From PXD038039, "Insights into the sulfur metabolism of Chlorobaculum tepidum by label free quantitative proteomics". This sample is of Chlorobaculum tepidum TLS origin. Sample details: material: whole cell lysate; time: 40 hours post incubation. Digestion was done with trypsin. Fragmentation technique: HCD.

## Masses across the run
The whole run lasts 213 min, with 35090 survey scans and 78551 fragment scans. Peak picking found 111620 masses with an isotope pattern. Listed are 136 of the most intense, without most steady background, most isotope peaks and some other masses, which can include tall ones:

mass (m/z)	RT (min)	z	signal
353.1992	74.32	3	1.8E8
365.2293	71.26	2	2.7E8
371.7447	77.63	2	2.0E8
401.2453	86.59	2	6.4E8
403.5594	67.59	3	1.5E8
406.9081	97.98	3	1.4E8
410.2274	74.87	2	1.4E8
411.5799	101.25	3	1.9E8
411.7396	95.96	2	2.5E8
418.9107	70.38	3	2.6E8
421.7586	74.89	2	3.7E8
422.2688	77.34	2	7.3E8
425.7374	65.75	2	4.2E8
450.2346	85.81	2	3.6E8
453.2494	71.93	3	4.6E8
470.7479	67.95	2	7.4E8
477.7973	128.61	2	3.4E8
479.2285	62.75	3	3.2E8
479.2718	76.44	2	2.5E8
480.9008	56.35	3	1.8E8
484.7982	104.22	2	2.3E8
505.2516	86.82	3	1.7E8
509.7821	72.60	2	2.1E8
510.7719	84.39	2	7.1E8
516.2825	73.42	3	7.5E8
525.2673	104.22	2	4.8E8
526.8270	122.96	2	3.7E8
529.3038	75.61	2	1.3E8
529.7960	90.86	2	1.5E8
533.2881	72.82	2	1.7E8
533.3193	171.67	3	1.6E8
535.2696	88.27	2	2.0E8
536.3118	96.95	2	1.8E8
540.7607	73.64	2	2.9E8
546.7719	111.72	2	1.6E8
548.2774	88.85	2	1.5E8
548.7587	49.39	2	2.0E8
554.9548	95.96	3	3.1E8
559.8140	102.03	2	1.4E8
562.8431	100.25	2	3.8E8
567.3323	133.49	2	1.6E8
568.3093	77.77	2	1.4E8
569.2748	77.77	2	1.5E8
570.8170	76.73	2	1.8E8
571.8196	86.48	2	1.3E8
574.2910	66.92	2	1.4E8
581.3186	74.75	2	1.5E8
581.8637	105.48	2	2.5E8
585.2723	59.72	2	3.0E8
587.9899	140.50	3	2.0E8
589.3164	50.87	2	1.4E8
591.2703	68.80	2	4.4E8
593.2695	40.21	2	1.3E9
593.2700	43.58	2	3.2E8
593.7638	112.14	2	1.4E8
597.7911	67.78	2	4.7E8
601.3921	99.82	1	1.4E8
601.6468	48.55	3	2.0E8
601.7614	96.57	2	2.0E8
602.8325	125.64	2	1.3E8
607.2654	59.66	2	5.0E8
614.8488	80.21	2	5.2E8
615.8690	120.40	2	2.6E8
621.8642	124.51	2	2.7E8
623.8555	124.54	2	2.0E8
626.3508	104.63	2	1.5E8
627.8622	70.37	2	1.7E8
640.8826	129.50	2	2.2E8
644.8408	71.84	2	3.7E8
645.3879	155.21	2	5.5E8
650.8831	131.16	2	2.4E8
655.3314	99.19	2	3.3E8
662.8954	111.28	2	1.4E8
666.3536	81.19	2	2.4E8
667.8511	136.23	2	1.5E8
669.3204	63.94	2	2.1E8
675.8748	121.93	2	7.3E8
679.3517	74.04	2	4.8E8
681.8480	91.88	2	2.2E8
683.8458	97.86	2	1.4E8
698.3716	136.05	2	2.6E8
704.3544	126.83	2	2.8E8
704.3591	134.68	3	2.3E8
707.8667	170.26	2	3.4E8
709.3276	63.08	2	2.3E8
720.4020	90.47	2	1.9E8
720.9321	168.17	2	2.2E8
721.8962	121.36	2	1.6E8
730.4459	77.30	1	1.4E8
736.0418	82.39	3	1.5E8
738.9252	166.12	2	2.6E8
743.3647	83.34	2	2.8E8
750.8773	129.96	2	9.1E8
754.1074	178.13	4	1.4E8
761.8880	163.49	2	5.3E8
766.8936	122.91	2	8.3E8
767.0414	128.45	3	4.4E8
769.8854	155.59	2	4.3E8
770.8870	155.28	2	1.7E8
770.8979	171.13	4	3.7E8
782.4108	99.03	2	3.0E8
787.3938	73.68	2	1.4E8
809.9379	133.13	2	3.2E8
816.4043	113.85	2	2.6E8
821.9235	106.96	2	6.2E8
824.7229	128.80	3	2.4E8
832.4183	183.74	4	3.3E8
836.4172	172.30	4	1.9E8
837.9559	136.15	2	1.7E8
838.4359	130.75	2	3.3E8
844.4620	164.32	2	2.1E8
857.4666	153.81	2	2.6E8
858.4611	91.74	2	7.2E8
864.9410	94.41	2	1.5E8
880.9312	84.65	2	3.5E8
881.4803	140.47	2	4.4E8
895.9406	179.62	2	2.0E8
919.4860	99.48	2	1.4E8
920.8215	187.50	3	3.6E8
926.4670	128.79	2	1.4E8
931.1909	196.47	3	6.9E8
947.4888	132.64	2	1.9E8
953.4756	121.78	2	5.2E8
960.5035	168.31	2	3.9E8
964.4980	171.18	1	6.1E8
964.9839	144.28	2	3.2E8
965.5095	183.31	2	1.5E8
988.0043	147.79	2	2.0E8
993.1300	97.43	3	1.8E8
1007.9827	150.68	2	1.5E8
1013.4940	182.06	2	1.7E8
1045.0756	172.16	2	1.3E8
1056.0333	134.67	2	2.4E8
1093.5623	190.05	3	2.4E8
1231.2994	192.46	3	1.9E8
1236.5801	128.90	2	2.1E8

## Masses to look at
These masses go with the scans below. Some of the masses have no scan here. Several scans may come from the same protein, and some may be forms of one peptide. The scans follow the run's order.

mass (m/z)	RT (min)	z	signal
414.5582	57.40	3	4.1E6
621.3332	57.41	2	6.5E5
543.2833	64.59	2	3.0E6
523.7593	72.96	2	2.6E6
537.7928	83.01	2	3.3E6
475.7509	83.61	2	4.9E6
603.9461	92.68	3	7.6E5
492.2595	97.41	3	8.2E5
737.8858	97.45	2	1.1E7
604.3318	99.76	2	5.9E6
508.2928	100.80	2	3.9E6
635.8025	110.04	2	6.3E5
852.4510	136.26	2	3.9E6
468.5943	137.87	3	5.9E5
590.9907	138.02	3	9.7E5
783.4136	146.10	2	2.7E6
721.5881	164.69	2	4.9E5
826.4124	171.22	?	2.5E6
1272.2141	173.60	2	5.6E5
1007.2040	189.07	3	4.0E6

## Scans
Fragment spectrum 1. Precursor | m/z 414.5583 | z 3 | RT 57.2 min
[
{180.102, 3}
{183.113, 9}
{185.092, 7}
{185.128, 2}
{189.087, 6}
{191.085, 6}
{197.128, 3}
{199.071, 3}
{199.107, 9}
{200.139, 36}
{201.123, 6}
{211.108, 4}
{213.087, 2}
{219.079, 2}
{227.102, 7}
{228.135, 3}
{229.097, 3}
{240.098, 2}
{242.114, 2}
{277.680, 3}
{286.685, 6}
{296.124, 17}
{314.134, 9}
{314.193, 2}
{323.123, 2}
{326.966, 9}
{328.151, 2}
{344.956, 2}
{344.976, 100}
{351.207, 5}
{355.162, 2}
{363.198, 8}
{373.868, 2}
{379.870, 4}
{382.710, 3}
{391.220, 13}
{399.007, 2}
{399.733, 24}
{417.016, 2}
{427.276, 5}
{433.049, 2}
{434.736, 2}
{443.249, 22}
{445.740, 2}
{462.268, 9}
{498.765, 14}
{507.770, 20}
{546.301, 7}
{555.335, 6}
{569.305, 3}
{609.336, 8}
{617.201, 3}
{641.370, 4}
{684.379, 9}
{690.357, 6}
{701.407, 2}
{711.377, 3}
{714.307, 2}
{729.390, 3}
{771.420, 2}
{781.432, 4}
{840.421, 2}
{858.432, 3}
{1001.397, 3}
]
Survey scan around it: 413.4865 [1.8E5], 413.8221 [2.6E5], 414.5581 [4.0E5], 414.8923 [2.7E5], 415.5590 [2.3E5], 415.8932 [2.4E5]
Matched peaks: y4++ at 286.69, y5 +E at 701.41, y5++ at 351.21, y6++ +P at 399.73, y7++ +S at 443.25, y8++ +E at 507.77, b2 +NI at 228.14, y2-NH3 at 314.19, y3-NH3 at 427.28, y4-NH3 at 555.34, y5-NH3 at 684.38, y6-NH3 at 781.43, y6-NH3++ at 391.22, y7-NH3++ at 434.74, y8-H2O++ at 498.77, b2-NH3 at 211.11, a2 at 200.14, int. ESP-H2O at 296.12, int. ESP at 314.13, int. PEQ at 355.16
Candidates, best first:
1) NIESPEQLRR, probability 0.99
Source protein: Glycosyl hydrolase, family 3 (CT0090, Q8KG78)

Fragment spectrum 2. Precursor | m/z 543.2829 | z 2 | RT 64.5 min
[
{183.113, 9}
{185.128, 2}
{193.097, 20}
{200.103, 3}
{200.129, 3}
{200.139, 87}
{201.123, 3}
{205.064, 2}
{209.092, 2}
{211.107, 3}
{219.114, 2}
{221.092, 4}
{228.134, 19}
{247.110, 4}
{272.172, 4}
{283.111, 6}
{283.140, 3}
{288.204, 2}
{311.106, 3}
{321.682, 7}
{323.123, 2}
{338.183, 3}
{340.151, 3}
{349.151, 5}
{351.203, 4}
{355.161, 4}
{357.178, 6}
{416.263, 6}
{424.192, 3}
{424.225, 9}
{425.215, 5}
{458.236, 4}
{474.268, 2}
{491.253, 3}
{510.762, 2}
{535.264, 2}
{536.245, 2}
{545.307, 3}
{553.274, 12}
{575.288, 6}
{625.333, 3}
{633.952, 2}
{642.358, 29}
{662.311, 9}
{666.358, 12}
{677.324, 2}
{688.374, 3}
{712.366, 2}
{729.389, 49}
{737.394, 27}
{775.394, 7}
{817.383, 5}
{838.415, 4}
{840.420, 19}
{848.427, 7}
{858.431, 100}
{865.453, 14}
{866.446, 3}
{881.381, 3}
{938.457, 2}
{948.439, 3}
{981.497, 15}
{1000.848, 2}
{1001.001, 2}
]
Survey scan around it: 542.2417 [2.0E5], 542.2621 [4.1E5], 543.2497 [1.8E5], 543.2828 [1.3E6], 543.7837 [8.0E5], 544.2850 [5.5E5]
Against scan 1, this peptide measures about 156.10 Da lighter. The peaks in common include that scan's b2. Moved by the same mass, divided by the ion's charge: that scan's y5 to 545.31 (y4 here), y6++ to 321.68 (y5++ here).
Matched peaks: y2 +LR at 288.20, y3 +Q at 416.26, y4 +E at 545.31, y5 +P at 642.36, y5++ at 321.68, y6 +S at 729.39, y7 +E at 858.43, b2 +NI at 228.13, b3 +E at 357.18, y5-NH3 at 625.33, y6-NH3 at 712.37, y7-H2O at 840.42, b2-NH3 at 211.11, b3-NH3 at 340.15, a2 at 200.14, int. PEQ at 355.16
Candidates, best first:
1) NIESPEQLR, probability 0.99
Source protein: Glycosyl hydrolase, family 3 (CT0090, Q8KG78)
Likely also present: GYQALQSYR/2 at m/z 543.27, with b2 at 221.09, y2 at 338.18, b3 at 349.15, y3 at 425.22, y4 at 553.27, y5 at 666.36, y6 at 737.39, y7 at 865.45

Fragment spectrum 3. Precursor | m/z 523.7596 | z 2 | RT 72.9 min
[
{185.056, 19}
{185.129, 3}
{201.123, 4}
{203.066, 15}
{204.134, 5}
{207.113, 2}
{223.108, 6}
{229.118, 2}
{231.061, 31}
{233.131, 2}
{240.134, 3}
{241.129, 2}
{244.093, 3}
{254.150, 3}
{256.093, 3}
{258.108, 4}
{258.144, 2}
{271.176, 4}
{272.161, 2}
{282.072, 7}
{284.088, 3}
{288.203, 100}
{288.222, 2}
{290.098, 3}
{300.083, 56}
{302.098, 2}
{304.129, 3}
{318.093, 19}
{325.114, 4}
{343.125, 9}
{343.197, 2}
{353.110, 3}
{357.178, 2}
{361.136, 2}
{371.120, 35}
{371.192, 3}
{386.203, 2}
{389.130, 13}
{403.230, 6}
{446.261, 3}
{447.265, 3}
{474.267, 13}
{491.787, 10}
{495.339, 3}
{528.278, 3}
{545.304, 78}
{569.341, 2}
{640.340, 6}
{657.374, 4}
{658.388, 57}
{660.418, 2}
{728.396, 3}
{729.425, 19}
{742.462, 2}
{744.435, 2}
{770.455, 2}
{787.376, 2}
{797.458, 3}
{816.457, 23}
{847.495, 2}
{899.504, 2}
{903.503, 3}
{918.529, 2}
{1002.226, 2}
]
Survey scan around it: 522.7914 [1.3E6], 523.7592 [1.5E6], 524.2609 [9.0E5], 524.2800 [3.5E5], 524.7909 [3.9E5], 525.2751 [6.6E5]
Matched peaks: y2 +IR at 288.20, y3 +D at 403.23, y4 +A at 474.27, y5 +A at 545.30, y6 +I at 658.39, y7 +A at 729.43, y8 +S at 816.46, b2 +DD at 231.06, b3 +S at 318.09, b4 +A at 389.13, y2-NH3 at 271.18, y3-NH3 at 386.20, y5-NH3 at 528.28, b3-H2O at 300.08, b4-H2O at 371.12, a2 at 203.07, a3 at 290.10, a4 at 361.14, int. AI at 185.13, int. DI-CO at 201.12, int. DI at 229.12, int. SAI-H2O at 254.15, int. AAD at 258.11, int. SAI at 272.16, int. SAIA at 343.20, int. IAAD at 371.19
Candidates, best first:
1) DDSAIAADIR, probability 0.99
Source protein: Glycosyl hydrolase, family 3 (CT0090, Q8KG78)

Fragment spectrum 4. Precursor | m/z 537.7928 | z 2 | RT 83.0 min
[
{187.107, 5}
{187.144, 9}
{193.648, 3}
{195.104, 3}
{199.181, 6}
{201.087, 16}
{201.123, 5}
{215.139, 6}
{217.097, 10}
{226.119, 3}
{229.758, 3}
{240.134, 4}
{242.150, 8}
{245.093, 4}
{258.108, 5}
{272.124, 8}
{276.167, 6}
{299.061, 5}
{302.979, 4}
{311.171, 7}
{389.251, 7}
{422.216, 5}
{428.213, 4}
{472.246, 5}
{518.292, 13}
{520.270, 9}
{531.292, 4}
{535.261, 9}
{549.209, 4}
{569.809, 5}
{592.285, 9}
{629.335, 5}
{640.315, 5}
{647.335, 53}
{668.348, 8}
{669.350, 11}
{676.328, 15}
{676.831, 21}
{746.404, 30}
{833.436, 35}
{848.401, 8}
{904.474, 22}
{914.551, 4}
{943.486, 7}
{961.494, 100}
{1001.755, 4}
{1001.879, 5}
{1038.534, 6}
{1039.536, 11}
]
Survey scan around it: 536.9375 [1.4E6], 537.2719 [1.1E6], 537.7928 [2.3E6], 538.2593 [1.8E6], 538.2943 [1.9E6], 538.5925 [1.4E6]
Matched peaks: y2 +TR at 276.17, y3 +L at 389.25, y4 +E at 518.29, y5 +E at 647.34, y6 +V at 746.40, y7 +S at 833.44, y8 +A at 904.47, y9 +G at 961.49, b3 +IGA at 242.15, y9-H2O at 943.49, y9-H2O++ at 472.25, b4-H2O at 311.17, int. SV at 187.11, int. LT-CO at 187.14, int. LT at 215.14
Candidates, best first:
1) IGASVEELTR, probability 0.99
Source protein: Shikimate kinase (aroK, Q8KCL0)

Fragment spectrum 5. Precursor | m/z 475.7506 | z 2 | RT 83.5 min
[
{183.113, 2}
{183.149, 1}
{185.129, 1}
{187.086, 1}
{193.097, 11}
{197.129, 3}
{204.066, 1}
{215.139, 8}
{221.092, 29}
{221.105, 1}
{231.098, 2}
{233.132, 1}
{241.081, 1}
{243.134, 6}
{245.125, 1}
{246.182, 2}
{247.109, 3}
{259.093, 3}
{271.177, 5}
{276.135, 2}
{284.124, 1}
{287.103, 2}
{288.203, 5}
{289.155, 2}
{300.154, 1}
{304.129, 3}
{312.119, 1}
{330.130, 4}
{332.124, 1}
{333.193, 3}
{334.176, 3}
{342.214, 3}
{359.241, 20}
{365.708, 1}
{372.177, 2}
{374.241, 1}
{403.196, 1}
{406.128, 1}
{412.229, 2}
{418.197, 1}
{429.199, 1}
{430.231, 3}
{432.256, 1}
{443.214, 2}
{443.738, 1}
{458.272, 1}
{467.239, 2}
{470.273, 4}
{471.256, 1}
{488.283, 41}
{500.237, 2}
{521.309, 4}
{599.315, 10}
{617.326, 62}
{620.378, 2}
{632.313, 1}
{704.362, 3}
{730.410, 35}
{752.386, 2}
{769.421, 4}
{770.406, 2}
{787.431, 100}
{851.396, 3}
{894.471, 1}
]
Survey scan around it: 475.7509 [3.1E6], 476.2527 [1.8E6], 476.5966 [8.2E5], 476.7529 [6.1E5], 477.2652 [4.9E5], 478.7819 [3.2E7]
Matched peaks: y2 +IR at 288.20, y3 +A at 359.24, y4 +E at 488.28, y5 +E at 617.33, y6 +L at 730.41, y6++ at 365.71, y7 +G at 787.43, b2 +YG at 221.09, b3 +L at 334.18, y2-NH3 at 271.18, y3-NH3 at 342.21, y4-H2O at 470.27, y4-NH3 at 471.26, y5-H2O at 599.32, y7-H2O at 769.42, y7-NH3 at 770.41, a2 at 193.10, precursor-NH3++ at 467.24, int. AI at 185.13, int. LE-CO at 215.14, int. EE-CO at 231.10, int. EE-H2O at 241.08, int. LE at 243.13, int. EE at 259.09, int. GLE at 300.15, int. EEA-H2O at 312.12, int. EEA at 330.13, int. LEE at 372.18, int. GLEE at 429.20, int. LEEA at 443.21
Candidates, best first:
1) YGLEEAIR, probability 0.99
Source protein: Glycosyl hydrolase, family 3 (CT0090, Q8KG78)

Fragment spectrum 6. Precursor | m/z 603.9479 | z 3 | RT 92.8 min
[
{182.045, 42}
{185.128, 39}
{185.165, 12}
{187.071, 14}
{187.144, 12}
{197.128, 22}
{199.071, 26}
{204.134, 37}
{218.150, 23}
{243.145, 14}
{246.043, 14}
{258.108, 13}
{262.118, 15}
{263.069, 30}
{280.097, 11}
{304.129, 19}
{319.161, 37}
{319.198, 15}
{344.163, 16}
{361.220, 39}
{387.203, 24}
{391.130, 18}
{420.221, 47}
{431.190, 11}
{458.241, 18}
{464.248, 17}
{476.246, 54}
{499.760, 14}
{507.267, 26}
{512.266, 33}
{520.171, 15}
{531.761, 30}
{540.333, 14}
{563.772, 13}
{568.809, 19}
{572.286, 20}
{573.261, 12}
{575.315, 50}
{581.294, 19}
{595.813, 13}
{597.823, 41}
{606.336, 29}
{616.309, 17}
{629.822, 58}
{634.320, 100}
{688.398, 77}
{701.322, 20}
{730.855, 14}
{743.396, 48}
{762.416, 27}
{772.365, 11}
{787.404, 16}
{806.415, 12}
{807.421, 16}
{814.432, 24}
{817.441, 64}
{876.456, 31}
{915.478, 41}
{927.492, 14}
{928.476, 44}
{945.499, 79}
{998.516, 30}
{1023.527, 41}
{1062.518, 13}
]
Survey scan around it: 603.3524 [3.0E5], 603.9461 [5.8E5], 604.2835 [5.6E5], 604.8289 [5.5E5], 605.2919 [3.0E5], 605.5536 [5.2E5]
Matched peaks: y4 at 507.27, y5 +V at 606.34, y6 +H at 743.40, y7 +A at 814.43, y8 +T at 915.48, y8++ at 458.24, y9 +M[Oxidation] at 1062.52, y9++ at 531.76, y10++ +V at 581.29, y11++ +P at 629.82, y13++ +SD at 730.86, b2 +EG at 187.07, y9-CH4SO at 998.52, y9-CH4SO++ at 499.76, y10-H2O++ at 572.29, y11-CH4SO++ at 597.82
Candidates, best first:
1) EGYSDPVM[Oxidation]TAHVFNAR, probability 0.99
Source protein: Glycosyl hydrolase, family 3 (CT0090, Q8KG78)
Likely also present: DM[Oxidation]QELVDSVR/2 at m/z 604.28, with b2 at 263.07, y3 at 361.22, b3 at 391.13, y4 at 476.25, b4 at 520.17, y5 at 575.32, y6 at 688.40, y7 at 817.44, y8 at 945.50

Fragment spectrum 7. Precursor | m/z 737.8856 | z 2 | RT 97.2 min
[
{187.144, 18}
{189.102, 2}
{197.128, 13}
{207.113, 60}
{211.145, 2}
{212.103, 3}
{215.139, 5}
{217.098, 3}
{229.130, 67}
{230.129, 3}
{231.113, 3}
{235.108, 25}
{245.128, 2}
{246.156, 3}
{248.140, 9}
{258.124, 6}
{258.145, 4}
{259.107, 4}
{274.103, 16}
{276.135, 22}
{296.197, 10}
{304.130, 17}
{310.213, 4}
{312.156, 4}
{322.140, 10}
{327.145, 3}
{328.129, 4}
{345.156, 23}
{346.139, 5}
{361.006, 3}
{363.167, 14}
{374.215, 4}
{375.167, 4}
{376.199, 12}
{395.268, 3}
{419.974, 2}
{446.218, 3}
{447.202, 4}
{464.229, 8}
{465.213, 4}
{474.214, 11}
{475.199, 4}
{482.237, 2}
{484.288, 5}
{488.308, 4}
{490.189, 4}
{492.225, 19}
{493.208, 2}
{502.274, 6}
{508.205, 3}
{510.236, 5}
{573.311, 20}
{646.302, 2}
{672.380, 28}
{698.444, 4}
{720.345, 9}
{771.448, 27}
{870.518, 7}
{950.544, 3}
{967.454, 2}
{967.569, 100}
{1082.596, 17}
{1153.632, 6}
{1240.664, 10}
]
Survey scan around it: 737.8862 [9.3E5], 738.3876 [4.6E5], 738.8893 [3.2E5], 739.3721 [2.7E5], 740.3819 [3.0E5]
Matched peaks: y2 +AR at 246.16, y3 +Q at 374.22, y4 +Q at 502.27, y5 +A at 573.31, y6 +V at 672.38, y7 +V at 771.45, y8 +V at 870.52, y9 +P at 967.57, y9++ at 484.29, y10 +D at 1082.60, y11 +A at 1153.63, y12 +S at 1240.66, b2 +SF at 235.11, b3 +S at 322.14, b5 +AD at 508.21, y2-NH3 at 229.13, y9-NH3 at 950.54, b2-H2O at 217.10, b3-H2O at 304.13, b4-H2O at 375.17, b5-H2O at 490.19, a2 at 207.11, int. PV at 197.13, int. SAD at 274.10, int. PVV at 296.20, int. DPV at 312.16, int. PVVV at 395.27
Candidates, best first:
1) SFSADPVVVAQQAR, probability 0.99
Source protein: Glycosyl hydrolase, family 3 (CT0090, Q8KG78)

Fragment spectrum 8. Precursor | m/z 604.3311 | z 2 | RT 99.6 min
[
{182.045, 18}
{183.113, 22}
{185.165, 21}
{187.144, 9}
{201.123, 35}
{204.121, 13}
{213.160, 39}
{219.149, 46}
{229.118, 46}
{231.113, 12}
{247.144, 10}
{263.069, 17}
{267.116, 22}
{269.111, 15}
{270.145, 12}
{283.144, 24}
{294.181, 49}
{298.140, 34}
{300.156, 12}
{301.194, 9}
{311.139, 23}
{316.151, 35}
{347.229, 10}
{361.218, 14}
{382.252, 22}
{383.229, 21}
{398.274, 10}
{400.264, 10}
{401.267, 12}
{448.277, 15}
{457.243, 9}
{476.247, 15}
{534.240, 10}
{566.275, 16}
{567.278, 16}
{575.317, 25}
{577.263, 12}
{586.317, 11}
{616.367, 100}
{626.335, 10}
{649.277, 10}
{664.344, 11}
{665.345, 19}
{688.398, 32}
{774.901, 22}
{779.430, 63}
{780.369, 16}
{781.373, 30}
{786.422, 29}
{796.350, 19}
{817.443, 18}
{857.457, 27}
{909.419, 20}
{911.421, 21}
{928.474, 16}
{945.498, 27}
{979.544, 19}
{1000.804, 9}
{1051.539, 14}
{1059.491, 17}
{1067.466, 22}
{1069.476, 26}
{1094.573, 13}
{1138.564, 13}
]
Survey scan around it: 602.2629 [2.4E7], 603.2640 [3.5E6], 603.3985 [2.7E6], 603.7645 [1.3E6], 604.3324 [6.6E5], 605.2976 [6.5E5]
Matched peaks: y3 +LSK at 347.23, y4 +T at 448.28, y6 +PA at 616.37, y7 +Y at 779.43, y9 +SL at 979.54, y10 +D at 1094.57, b2 +LD at 229.12, b3 +S at 316.15, b3-H2O at 298.14, a2 at 201.12, int. PAT at 270.15, int. PATL at 383.23
Candidates, best first:
1) LDSLYPATLSK, probability 0.99
Source protein: Glycosyl hydrolase, family 3 (CT0090, Q8KG78)
Likely also present: DM[Oxidation]QELVDSVR/2 at m/z 604.29, with b2 at 263.07, y3 at 361.22, y4 at 476.25, y5 at 575.32, y6 at 688.40, y7 at 817.44, y8 at 945.50

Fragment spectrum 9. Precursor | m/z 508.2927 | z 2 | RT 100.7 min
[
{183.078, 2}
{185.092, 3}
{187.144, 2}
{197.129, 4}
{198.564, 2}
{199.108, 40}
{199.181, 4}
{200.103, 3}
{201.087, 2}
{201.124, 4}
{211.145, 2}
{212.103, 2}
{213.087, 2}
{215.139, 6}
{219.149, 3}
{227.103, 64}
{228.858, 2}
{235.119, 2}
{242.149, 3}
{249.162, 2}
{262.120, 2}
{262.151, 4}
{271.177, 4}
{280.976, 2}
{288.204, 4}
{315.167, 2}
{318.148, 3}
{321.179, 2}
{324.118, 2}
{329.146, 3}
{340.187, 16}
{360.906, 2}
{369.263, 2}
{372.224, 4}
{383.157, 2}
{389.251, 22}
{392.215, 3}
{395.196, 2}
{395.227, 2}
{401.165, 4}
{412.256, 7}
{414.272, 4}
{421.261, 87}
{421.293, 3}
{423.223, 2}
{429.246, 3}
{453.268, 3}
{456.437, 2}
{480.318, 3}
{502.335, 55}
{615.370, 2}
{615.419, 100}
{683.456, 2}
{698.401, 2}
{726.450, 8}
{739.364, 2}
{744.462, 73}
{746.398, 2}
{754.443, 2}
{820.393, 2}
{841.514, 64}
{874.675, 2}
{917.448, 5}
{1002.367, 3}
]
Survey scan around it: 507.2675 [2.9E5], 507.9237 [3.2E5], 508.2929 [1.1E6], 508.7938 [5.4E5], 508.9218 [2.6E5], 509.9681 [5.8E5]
Matched peaks: y2 +LR at 288.20, y3 +T at 389.25, y4 +L at 502.34, y5 +I at 615.42, y6 +E at 744.46, y7 +P at 841.51, y7++ at 421.26, b4 at 401.17, y2-NH3 at 271.18, y3-NH3 at 372.22, y6-H2O at 726.45, y7-H2O++ at 412.26, b4-H2O at 383.16, int. SP at 185.09, int. LT-CO at 187.14, int. LT-H2O at 197.13, int. PE-CO at 199.11, int. LT at 215.14, int. PE at 227.10, int. PEI at 340.19, int. PEIL at 453.27
Candidates, best first:
1) SSPEILTLR, probability 0.99
Source protein: Shikimate kinase (aroK, Q8KCL0)

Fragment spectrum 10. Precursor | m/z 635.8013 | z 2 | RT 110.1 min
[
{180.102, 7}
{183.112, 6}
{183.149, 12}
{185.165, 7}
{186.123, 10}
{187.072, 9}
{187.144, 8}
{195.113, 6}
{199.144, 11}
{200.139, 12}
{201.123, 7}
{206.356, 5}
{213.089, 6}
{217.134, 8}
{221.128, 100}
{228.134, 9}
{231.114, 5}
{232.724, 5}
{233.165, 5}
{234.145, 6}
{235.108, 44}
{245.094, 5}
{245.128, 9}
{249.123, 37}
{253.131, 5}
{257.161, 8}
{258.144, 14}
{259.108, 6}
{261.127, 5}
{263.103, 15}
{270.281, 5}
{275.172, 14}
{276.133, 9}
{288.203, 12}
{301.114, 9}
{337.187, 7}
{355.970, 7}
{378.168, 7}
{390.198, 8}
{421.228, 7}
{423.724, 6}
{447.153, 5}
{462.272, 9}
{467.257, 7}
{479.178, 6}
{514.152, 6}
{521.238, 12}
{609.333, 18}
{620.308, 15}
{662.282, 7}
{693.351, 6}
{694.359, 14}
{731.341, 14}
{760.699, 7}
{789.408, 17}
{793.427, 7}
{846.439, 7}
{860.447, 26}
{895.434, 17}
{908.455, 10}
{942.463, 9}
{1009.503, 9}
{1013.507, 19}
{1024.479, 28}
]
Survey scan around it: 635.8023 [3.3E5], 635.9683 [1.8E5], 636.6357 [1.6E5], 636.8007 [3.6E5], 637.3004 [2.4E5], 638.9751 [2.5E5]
Matched peaks: y2 +SK at 234.15, y6 at 693.35, b2 +DF at 263.10, b4 +TD at 479.18, b2-H2O at 245.09, a2 at 235.11
Candidates, best first:
1) DFTDVTATWSK, probability 0.90
Source protein: Glycosyl hydrolase, family 3 (CT0090, Q8KG78)
Likely also present: TFEFQVMDQK/2 at m/z 636.80, with b2 at 249.12, y2 at 275.17, b3 at 378.17, y3 at 390.20, y4 at 521.24, y5 at 620.31, y7 at 895.43, y8 at 1024.48

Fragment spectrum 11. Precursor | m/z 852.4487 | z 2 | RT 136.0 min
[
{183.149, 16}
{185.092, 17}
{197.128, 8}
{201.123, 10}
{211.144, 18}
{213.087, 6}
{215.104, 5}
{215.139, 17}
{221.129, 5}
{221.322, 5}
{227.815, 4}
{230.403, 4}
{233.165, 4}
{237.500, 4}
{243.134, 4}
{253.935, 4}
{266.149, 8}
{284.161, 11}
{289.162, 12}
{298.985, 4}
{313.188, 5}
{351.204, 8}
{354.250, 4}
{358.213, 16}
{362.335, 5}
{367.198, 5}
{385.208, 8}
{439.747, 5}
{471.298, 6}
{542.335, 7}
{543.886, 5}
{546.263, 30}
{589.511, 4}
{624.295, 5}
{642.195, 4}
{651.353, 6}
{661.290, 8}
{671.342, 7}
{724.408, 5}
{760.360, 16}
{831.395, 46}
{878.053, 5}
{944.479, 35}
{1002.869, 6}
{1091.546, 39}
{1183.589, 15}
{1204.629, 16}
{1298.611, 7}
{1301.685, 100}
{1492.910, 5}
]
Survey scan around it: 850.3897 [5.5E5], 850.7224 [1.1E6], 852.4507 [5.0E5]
Matched peaks: y3 +GGR at 289.16, y5 +QE at 546.26, y6 +D at 661.29, y7 +V at 760.36, y8 +A at 831.40, y9 +I at 944.48, y10 +F at 1091.55, y11 +L at 1204.63, y12 +P at 1301.69, y12++ at 651.35, b2 +LS at 201.12, b3-H2O at 284.16, b4-H2O at 385.21, int. PL-CO at 183.15, int. PL at 211.14, int. VD at 215.10, int. PLF at 358.21, int. PLFI at 471.30, int. PLFIA at 542.34
Candidates, best first:
1) LSTTPLFIAVDQEGGR, probability 0.99
Source protein: Glycosyl hydrolase, family 3 (CT0090, Q8KG78)

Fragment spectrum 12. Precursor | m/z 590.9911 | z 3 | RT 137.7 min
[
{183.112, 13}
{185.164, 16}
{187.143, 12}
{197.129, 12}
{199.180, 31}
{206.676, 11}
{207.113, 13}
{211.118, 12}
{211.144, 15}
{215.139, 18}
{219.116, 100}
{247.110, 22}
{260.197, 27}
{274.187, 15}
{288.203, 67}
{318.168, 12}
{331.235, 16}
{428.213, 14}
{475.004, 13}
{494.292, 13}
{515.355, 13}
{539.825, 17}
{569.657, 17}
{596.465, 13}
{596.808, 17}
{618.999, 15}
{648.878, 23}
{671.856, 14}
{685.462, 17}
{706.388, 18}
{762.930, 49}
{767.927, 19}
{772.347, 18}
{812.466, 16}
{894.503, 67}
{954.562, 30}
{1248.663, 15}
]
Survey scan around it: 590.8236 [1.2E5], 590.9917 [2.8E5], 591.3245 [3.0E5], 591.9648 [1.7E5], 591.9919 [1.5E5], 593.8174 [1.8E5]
Matched peaks: y2 +LK at 260.20, y3 +A at 331.24, y5 +IA at 515.36, y7 +GI at 685.46, y10++ +HQQ at 539.83, y12++ +AF at 648.88, y13++ +D at 706.39, y14++ +I at 762.93, y15++ +V at 812.47, b2 +M[Oxidation]V at 247.11, b2-CH4SO at 183.11, a2 at 219.12, precursor-CH4SO+++ at 569.66
Candidates, best first:
1) M[Oxidation]VIDAFHQQGIIAALK, probability 0.99
Source protein: Glycosyl hydrolase, family 3 (CT0090, Q8KG78)

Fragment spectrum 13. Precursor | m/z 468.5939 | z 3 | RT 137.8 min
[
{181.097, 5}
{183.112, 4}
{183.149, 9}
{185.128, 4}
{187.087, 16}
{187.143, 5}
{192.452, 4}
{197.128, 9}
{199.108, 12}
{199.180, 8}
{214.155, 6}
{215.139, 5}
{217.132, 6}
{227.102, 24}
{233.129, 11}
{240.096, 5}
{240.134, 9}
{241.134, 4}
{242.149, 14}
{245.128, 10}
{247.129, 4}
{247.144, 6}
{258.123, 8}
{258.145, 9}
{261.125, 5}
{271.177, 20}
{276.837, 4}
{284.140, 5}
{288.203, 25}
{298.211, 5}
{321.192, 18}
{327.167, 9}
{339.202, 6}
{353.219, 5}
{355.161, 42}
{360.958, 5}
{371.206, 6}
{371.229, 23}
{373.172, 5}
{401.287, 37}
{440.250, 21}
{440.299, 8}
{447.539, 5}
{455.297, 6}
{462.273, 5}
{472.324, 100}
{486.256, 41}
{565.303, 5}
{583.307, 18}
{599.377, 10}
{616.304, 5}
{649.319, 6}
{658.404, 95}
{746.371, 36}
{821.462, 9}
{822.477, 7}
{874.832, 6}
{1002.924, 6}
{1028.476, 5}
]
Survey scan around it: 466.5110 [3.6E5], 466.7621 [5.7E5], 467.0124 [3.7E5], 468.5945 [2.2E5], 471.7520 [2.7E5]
Matched peaks: y2 +IR at 288.20, y3 +L at 401.29, y4 +A at 472.32, y5 +W at 658.40, y6 +Y at 821.46, b2 +KE at 258.15, b3 +L at 371.23, b4 +D at 486.26, b5 +P at 583.31, b6 +Y at 746.37, y2-NH3 at 271.18, y4-NH3 at 455.30, y5-NH3++ at 321.19, b2-H2O at 240.13, b3-H2O at 353.22, b5-H2O at 565.30, int. AL at 185.13, int. PY-CO at 233.13, int. WA at 258.12, int. PY at 261.13, int. ALI at 298.21, int. WAL at 371.21
Candidates, best first:
1) KELDPYWALIR, probability 0.99
Source protein: Glycosyl hydrolase, family 3 (CT0090, Q8KG78)

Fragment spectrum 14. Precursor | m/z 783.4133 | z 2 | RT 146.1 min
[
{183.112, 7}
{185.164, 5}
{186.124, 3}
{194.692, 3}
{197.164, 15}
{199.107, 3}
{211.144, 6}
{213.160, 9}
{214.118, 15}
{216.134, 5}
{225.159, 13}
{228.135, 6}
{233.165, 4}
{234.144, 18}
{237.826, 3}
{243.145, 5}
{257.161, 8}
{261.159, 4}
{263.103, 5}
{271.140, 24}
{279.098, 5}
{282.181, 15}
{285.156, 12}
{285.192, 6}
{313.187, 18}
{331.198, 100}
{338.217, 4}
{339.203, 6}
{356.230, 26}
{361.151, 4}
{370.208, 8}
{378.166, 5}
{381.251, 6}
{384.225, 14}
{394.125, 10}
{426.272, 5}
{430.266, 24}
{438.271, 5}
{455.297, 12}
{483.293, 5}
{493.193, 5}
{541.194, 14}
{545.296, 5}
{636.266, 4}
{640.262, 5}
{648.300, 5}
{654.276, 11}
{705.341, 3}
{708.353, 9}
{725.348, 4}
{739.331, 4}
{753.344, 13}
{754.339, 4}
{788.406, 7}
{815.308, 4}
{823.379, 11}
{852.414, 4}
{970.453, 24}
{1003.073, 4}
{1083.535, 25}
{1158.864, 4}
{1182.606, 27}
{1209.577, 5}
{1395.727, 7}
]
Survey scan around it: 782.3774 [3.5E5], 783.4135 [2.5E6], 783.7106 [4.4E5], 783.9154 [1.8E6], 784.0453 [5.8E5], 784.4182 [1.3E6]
Matched peaks: y2 +SK at 234.14, y3 +P at 331.20, y4 +V at 430.27, y5 +D at 545.30, y6 +Y at 708.35, y7 +D at 823.38, y8 +F at 970.45, y9 +L at 1083.54, y10 +V at 1182.61, y13 +GGV at 1395.73, b3 +GIG at 228.14, b4 +G at 285.16, b5 +V at 384.23, b6 +V at 483.29, y2-H2O at 216.13, y3-H2O at 313.19, a4 at 257.16, a5 at 356.23, a6 at 455.30, int. VL-CO at 185.16, int. VL at 213.16, int. GGV at 214.12, int. LF-CO at 233.17, int. LF at 261.16, int. FD at 263.10, int. DY at 279.10, int. YDV at 378.17, int. DYD at 394.13, int. DYDV at 493.19, int. FDYD at 541.19
Candidates, best first:
1) GIGGVVLFDYDVPSK, probability 0.99
Source protein: Glycosyl hydrolase, family 3 (CT0090, Q8KG78)

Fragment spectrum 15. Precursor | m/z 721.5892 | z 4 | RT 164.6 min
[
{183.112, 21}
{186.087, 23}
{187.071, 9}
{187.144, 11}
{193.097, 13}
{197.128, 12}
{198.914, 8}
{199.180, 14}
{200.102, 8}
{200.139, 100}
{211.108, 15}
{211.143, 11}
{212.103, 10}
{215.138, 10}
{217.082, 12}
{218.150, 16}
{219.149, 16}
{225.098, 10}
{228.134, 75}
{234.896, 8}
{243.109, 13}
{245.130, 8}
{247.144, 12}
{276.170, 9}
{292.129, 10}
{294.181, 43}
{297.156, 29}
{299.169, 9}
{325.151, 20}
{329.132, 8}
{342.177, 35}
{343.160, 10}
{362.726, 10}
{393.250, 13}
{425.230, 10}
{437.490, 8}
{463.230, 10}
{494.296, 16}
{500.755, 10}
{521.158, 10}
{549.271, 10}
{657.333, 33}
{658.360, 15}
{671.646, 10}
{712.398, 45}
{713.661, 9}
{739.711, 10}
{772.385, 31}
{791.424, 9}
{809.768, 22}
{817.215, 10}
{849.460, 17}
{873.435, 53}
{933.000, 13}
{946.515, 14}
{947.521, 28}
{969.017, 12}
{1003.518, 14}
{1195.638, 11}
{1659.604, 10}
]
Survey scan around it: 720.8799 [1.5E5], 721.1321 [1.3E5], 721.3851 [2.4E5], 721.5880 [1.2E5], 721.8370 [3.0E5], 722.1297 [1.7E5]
Matched peaks: -
Candidates, best first: none found

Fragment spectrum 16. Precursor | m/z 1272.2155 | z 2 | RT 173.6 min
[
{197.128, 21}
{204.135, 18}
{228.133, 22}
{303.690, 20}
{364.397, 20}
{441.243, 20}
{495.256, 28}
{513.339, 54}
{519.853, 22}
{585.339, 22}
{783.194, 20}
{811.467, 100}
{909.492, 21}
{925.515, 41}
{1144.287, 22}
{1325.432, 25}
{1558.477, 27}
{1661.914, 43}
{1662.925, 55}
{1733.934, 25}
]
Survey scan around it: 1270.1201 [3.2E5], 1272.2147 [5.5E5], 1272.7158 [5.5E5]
Matched peaks: y2 +GK at 204.14, y5 +PVI at 513.34, y9 at 925.52, y16 at 1661.91, b8 at 811.47, int. PV at 197.13, int. IN at 228.13, int. INVN at 441.24, int. PSNPV at 495.26, y16 13C at 1662.93
Candidates, best first:
1) SLGINVNLAPVVDLNVNPSNPVIGK, probability 0.60
Source protein: Glycosyl hydrolase, family 3 (CT0090, Q8KG78), if the peptide is right

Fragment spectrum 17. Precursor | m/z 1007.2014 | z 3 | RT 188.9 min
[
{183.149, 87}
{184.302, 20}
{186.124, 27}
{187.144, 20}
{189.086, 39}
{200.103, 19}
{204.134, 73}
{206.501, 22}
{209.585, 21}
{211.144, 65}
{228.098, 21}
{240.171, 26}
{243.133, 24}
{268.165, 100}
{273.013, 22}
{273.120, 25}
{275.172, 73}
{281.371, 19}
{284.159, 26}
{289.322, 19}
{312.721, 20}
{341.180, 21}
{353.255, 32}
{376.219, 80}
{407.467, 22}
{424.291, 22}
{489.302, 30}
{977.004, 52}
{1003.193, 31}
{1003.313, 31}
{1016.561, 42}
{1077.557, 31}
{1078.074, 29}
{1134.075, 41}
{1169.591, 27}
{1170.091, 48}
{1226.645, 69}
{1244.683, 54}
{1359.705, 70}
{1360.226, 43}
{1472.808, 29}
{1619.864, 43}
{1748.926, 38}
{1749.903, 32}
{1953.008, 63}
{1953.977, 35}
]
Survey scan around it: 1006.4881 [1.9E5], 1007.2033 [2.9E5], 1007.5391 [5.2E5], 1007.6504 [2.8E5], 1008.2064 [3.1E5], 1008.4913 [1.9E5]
Matched peaks: y2 +GK at 204.13, y3 +A at 275.17, y4 +T at 376.22, y5 +L at 489.30, y9 at 1016.56, y11 +LD at 1244.68, y12 +D at 1359.71, y13 +I at 1472.81, y14 +F at 1619.86, y15 +E at 1748.93, y17 +GF at 1953.01, y17++ at 977.00, y20++ +NSL at 1134.08, y21++ +A at 1169.59, b2 +ST at 189.09, y2-H2O at 186.12, b3-H2O at 284.16, b4-H2O at 341.18, int. PL-CO at 183.15, int. PL at 211.14, int. EI at 243.13, int. IGP at 268.17, int. ANS at 273.12, y21++ 13C at 1170.09
Candidates, best first:
1) STIGPLLANSLGFEFIDLDREIELTAGK, probability 0.99
Source protein: Shikimate kinase (aroK, Q8KCL0)

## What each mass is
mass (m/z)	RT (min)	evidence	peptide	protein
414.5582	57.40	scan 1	NIESPEQLRR	Glycosyl hydrolase, family 3 (Q8KG78)
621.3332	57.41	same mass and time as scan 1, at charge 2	NIESPEQLRR	Glycosyl hydrolase, family 3 (Q8KG78)
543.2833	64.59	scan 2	NIESPEQLR	Glycosyl hydrolase, family 3 (Q8KG78)
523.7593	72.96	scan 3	DDSAIAADIR	Glycosyl hydrolase, family 3 (Q8KG78)
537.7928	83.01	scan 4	IGASVEELTR	aroK
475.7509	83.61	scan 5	YGLEEAIR	Glycosyl hydrolase, family 3 (Q8KG78)
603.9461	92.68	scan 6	EGYSDPVM[Oxidation]TAHVFNAR	Glycosyl hydrolase, family 3 (Q8KG78)
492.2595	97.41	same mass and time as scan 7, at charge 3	SFSADPVVVAQQAR	Glycosyl hydrolase, family 3 (Q8KG78)
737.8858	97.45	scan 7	SFSADPVVVAQQAR	Glycosyl hydrolase, family 3 (Q8KG78)
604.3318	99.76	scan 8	LDSLYPATLSK	Glycosyl hydrolase, family 3 (Q8KG78)
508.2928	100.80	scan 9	SSPEILTLR	aroK
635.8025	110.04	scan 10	DFTDVTATWSK	Glycosyl hydrolase, family 3 (Q8KG78)
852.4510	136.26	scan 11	LSTTPLFIAVDQEGGR	Glycosyl hydrolase, family 3 (Q8KG78)
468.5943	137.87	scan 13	KELDPYWALIR	Glycosyl hydrolase, family 3 (Q8KG78)
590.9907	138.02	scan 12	M[Oxidation]VIDAFHQQGIIAALK	Glycosyl hydrolase, family 3 (Q8KG78)
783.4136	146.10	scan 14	GIGGVVLFDYDVPSK	Glycosyl hydrolase, family 3 (Q8KG78)
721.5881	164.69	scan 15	unassigned	-
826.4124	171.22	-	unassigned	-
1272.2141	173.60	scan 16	SLGINVNLAPVVDLNVNPSNPVIGK (uncertain)	Glycosyl hydrolase, family 3 (Q8KG78), if the peptide is right
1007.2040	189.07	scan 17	STIGPLLANSLGFEFIDLDREIELTAGK	aroK

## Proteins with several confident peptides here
- Scans 1, 2, 3, 5, 6, 7, 8, 10, 11, 12, 13 and 14: 12 peptides of Glycosyl hydrolase, family 3 (CT0090, Q8KG78). These scans cover residues 47-56, 59-73, 78-87, 95-110, 179-208, 223-271 and 302-309 of its 372 residues. Scan 16 may belong here too.
- Scans 4, 9 and 17: 3 peptides of Shikimate kinase (aroK, Q8KCL0). These scans cover residues 18-45, 105-113 and 165-174 of its 191 residues.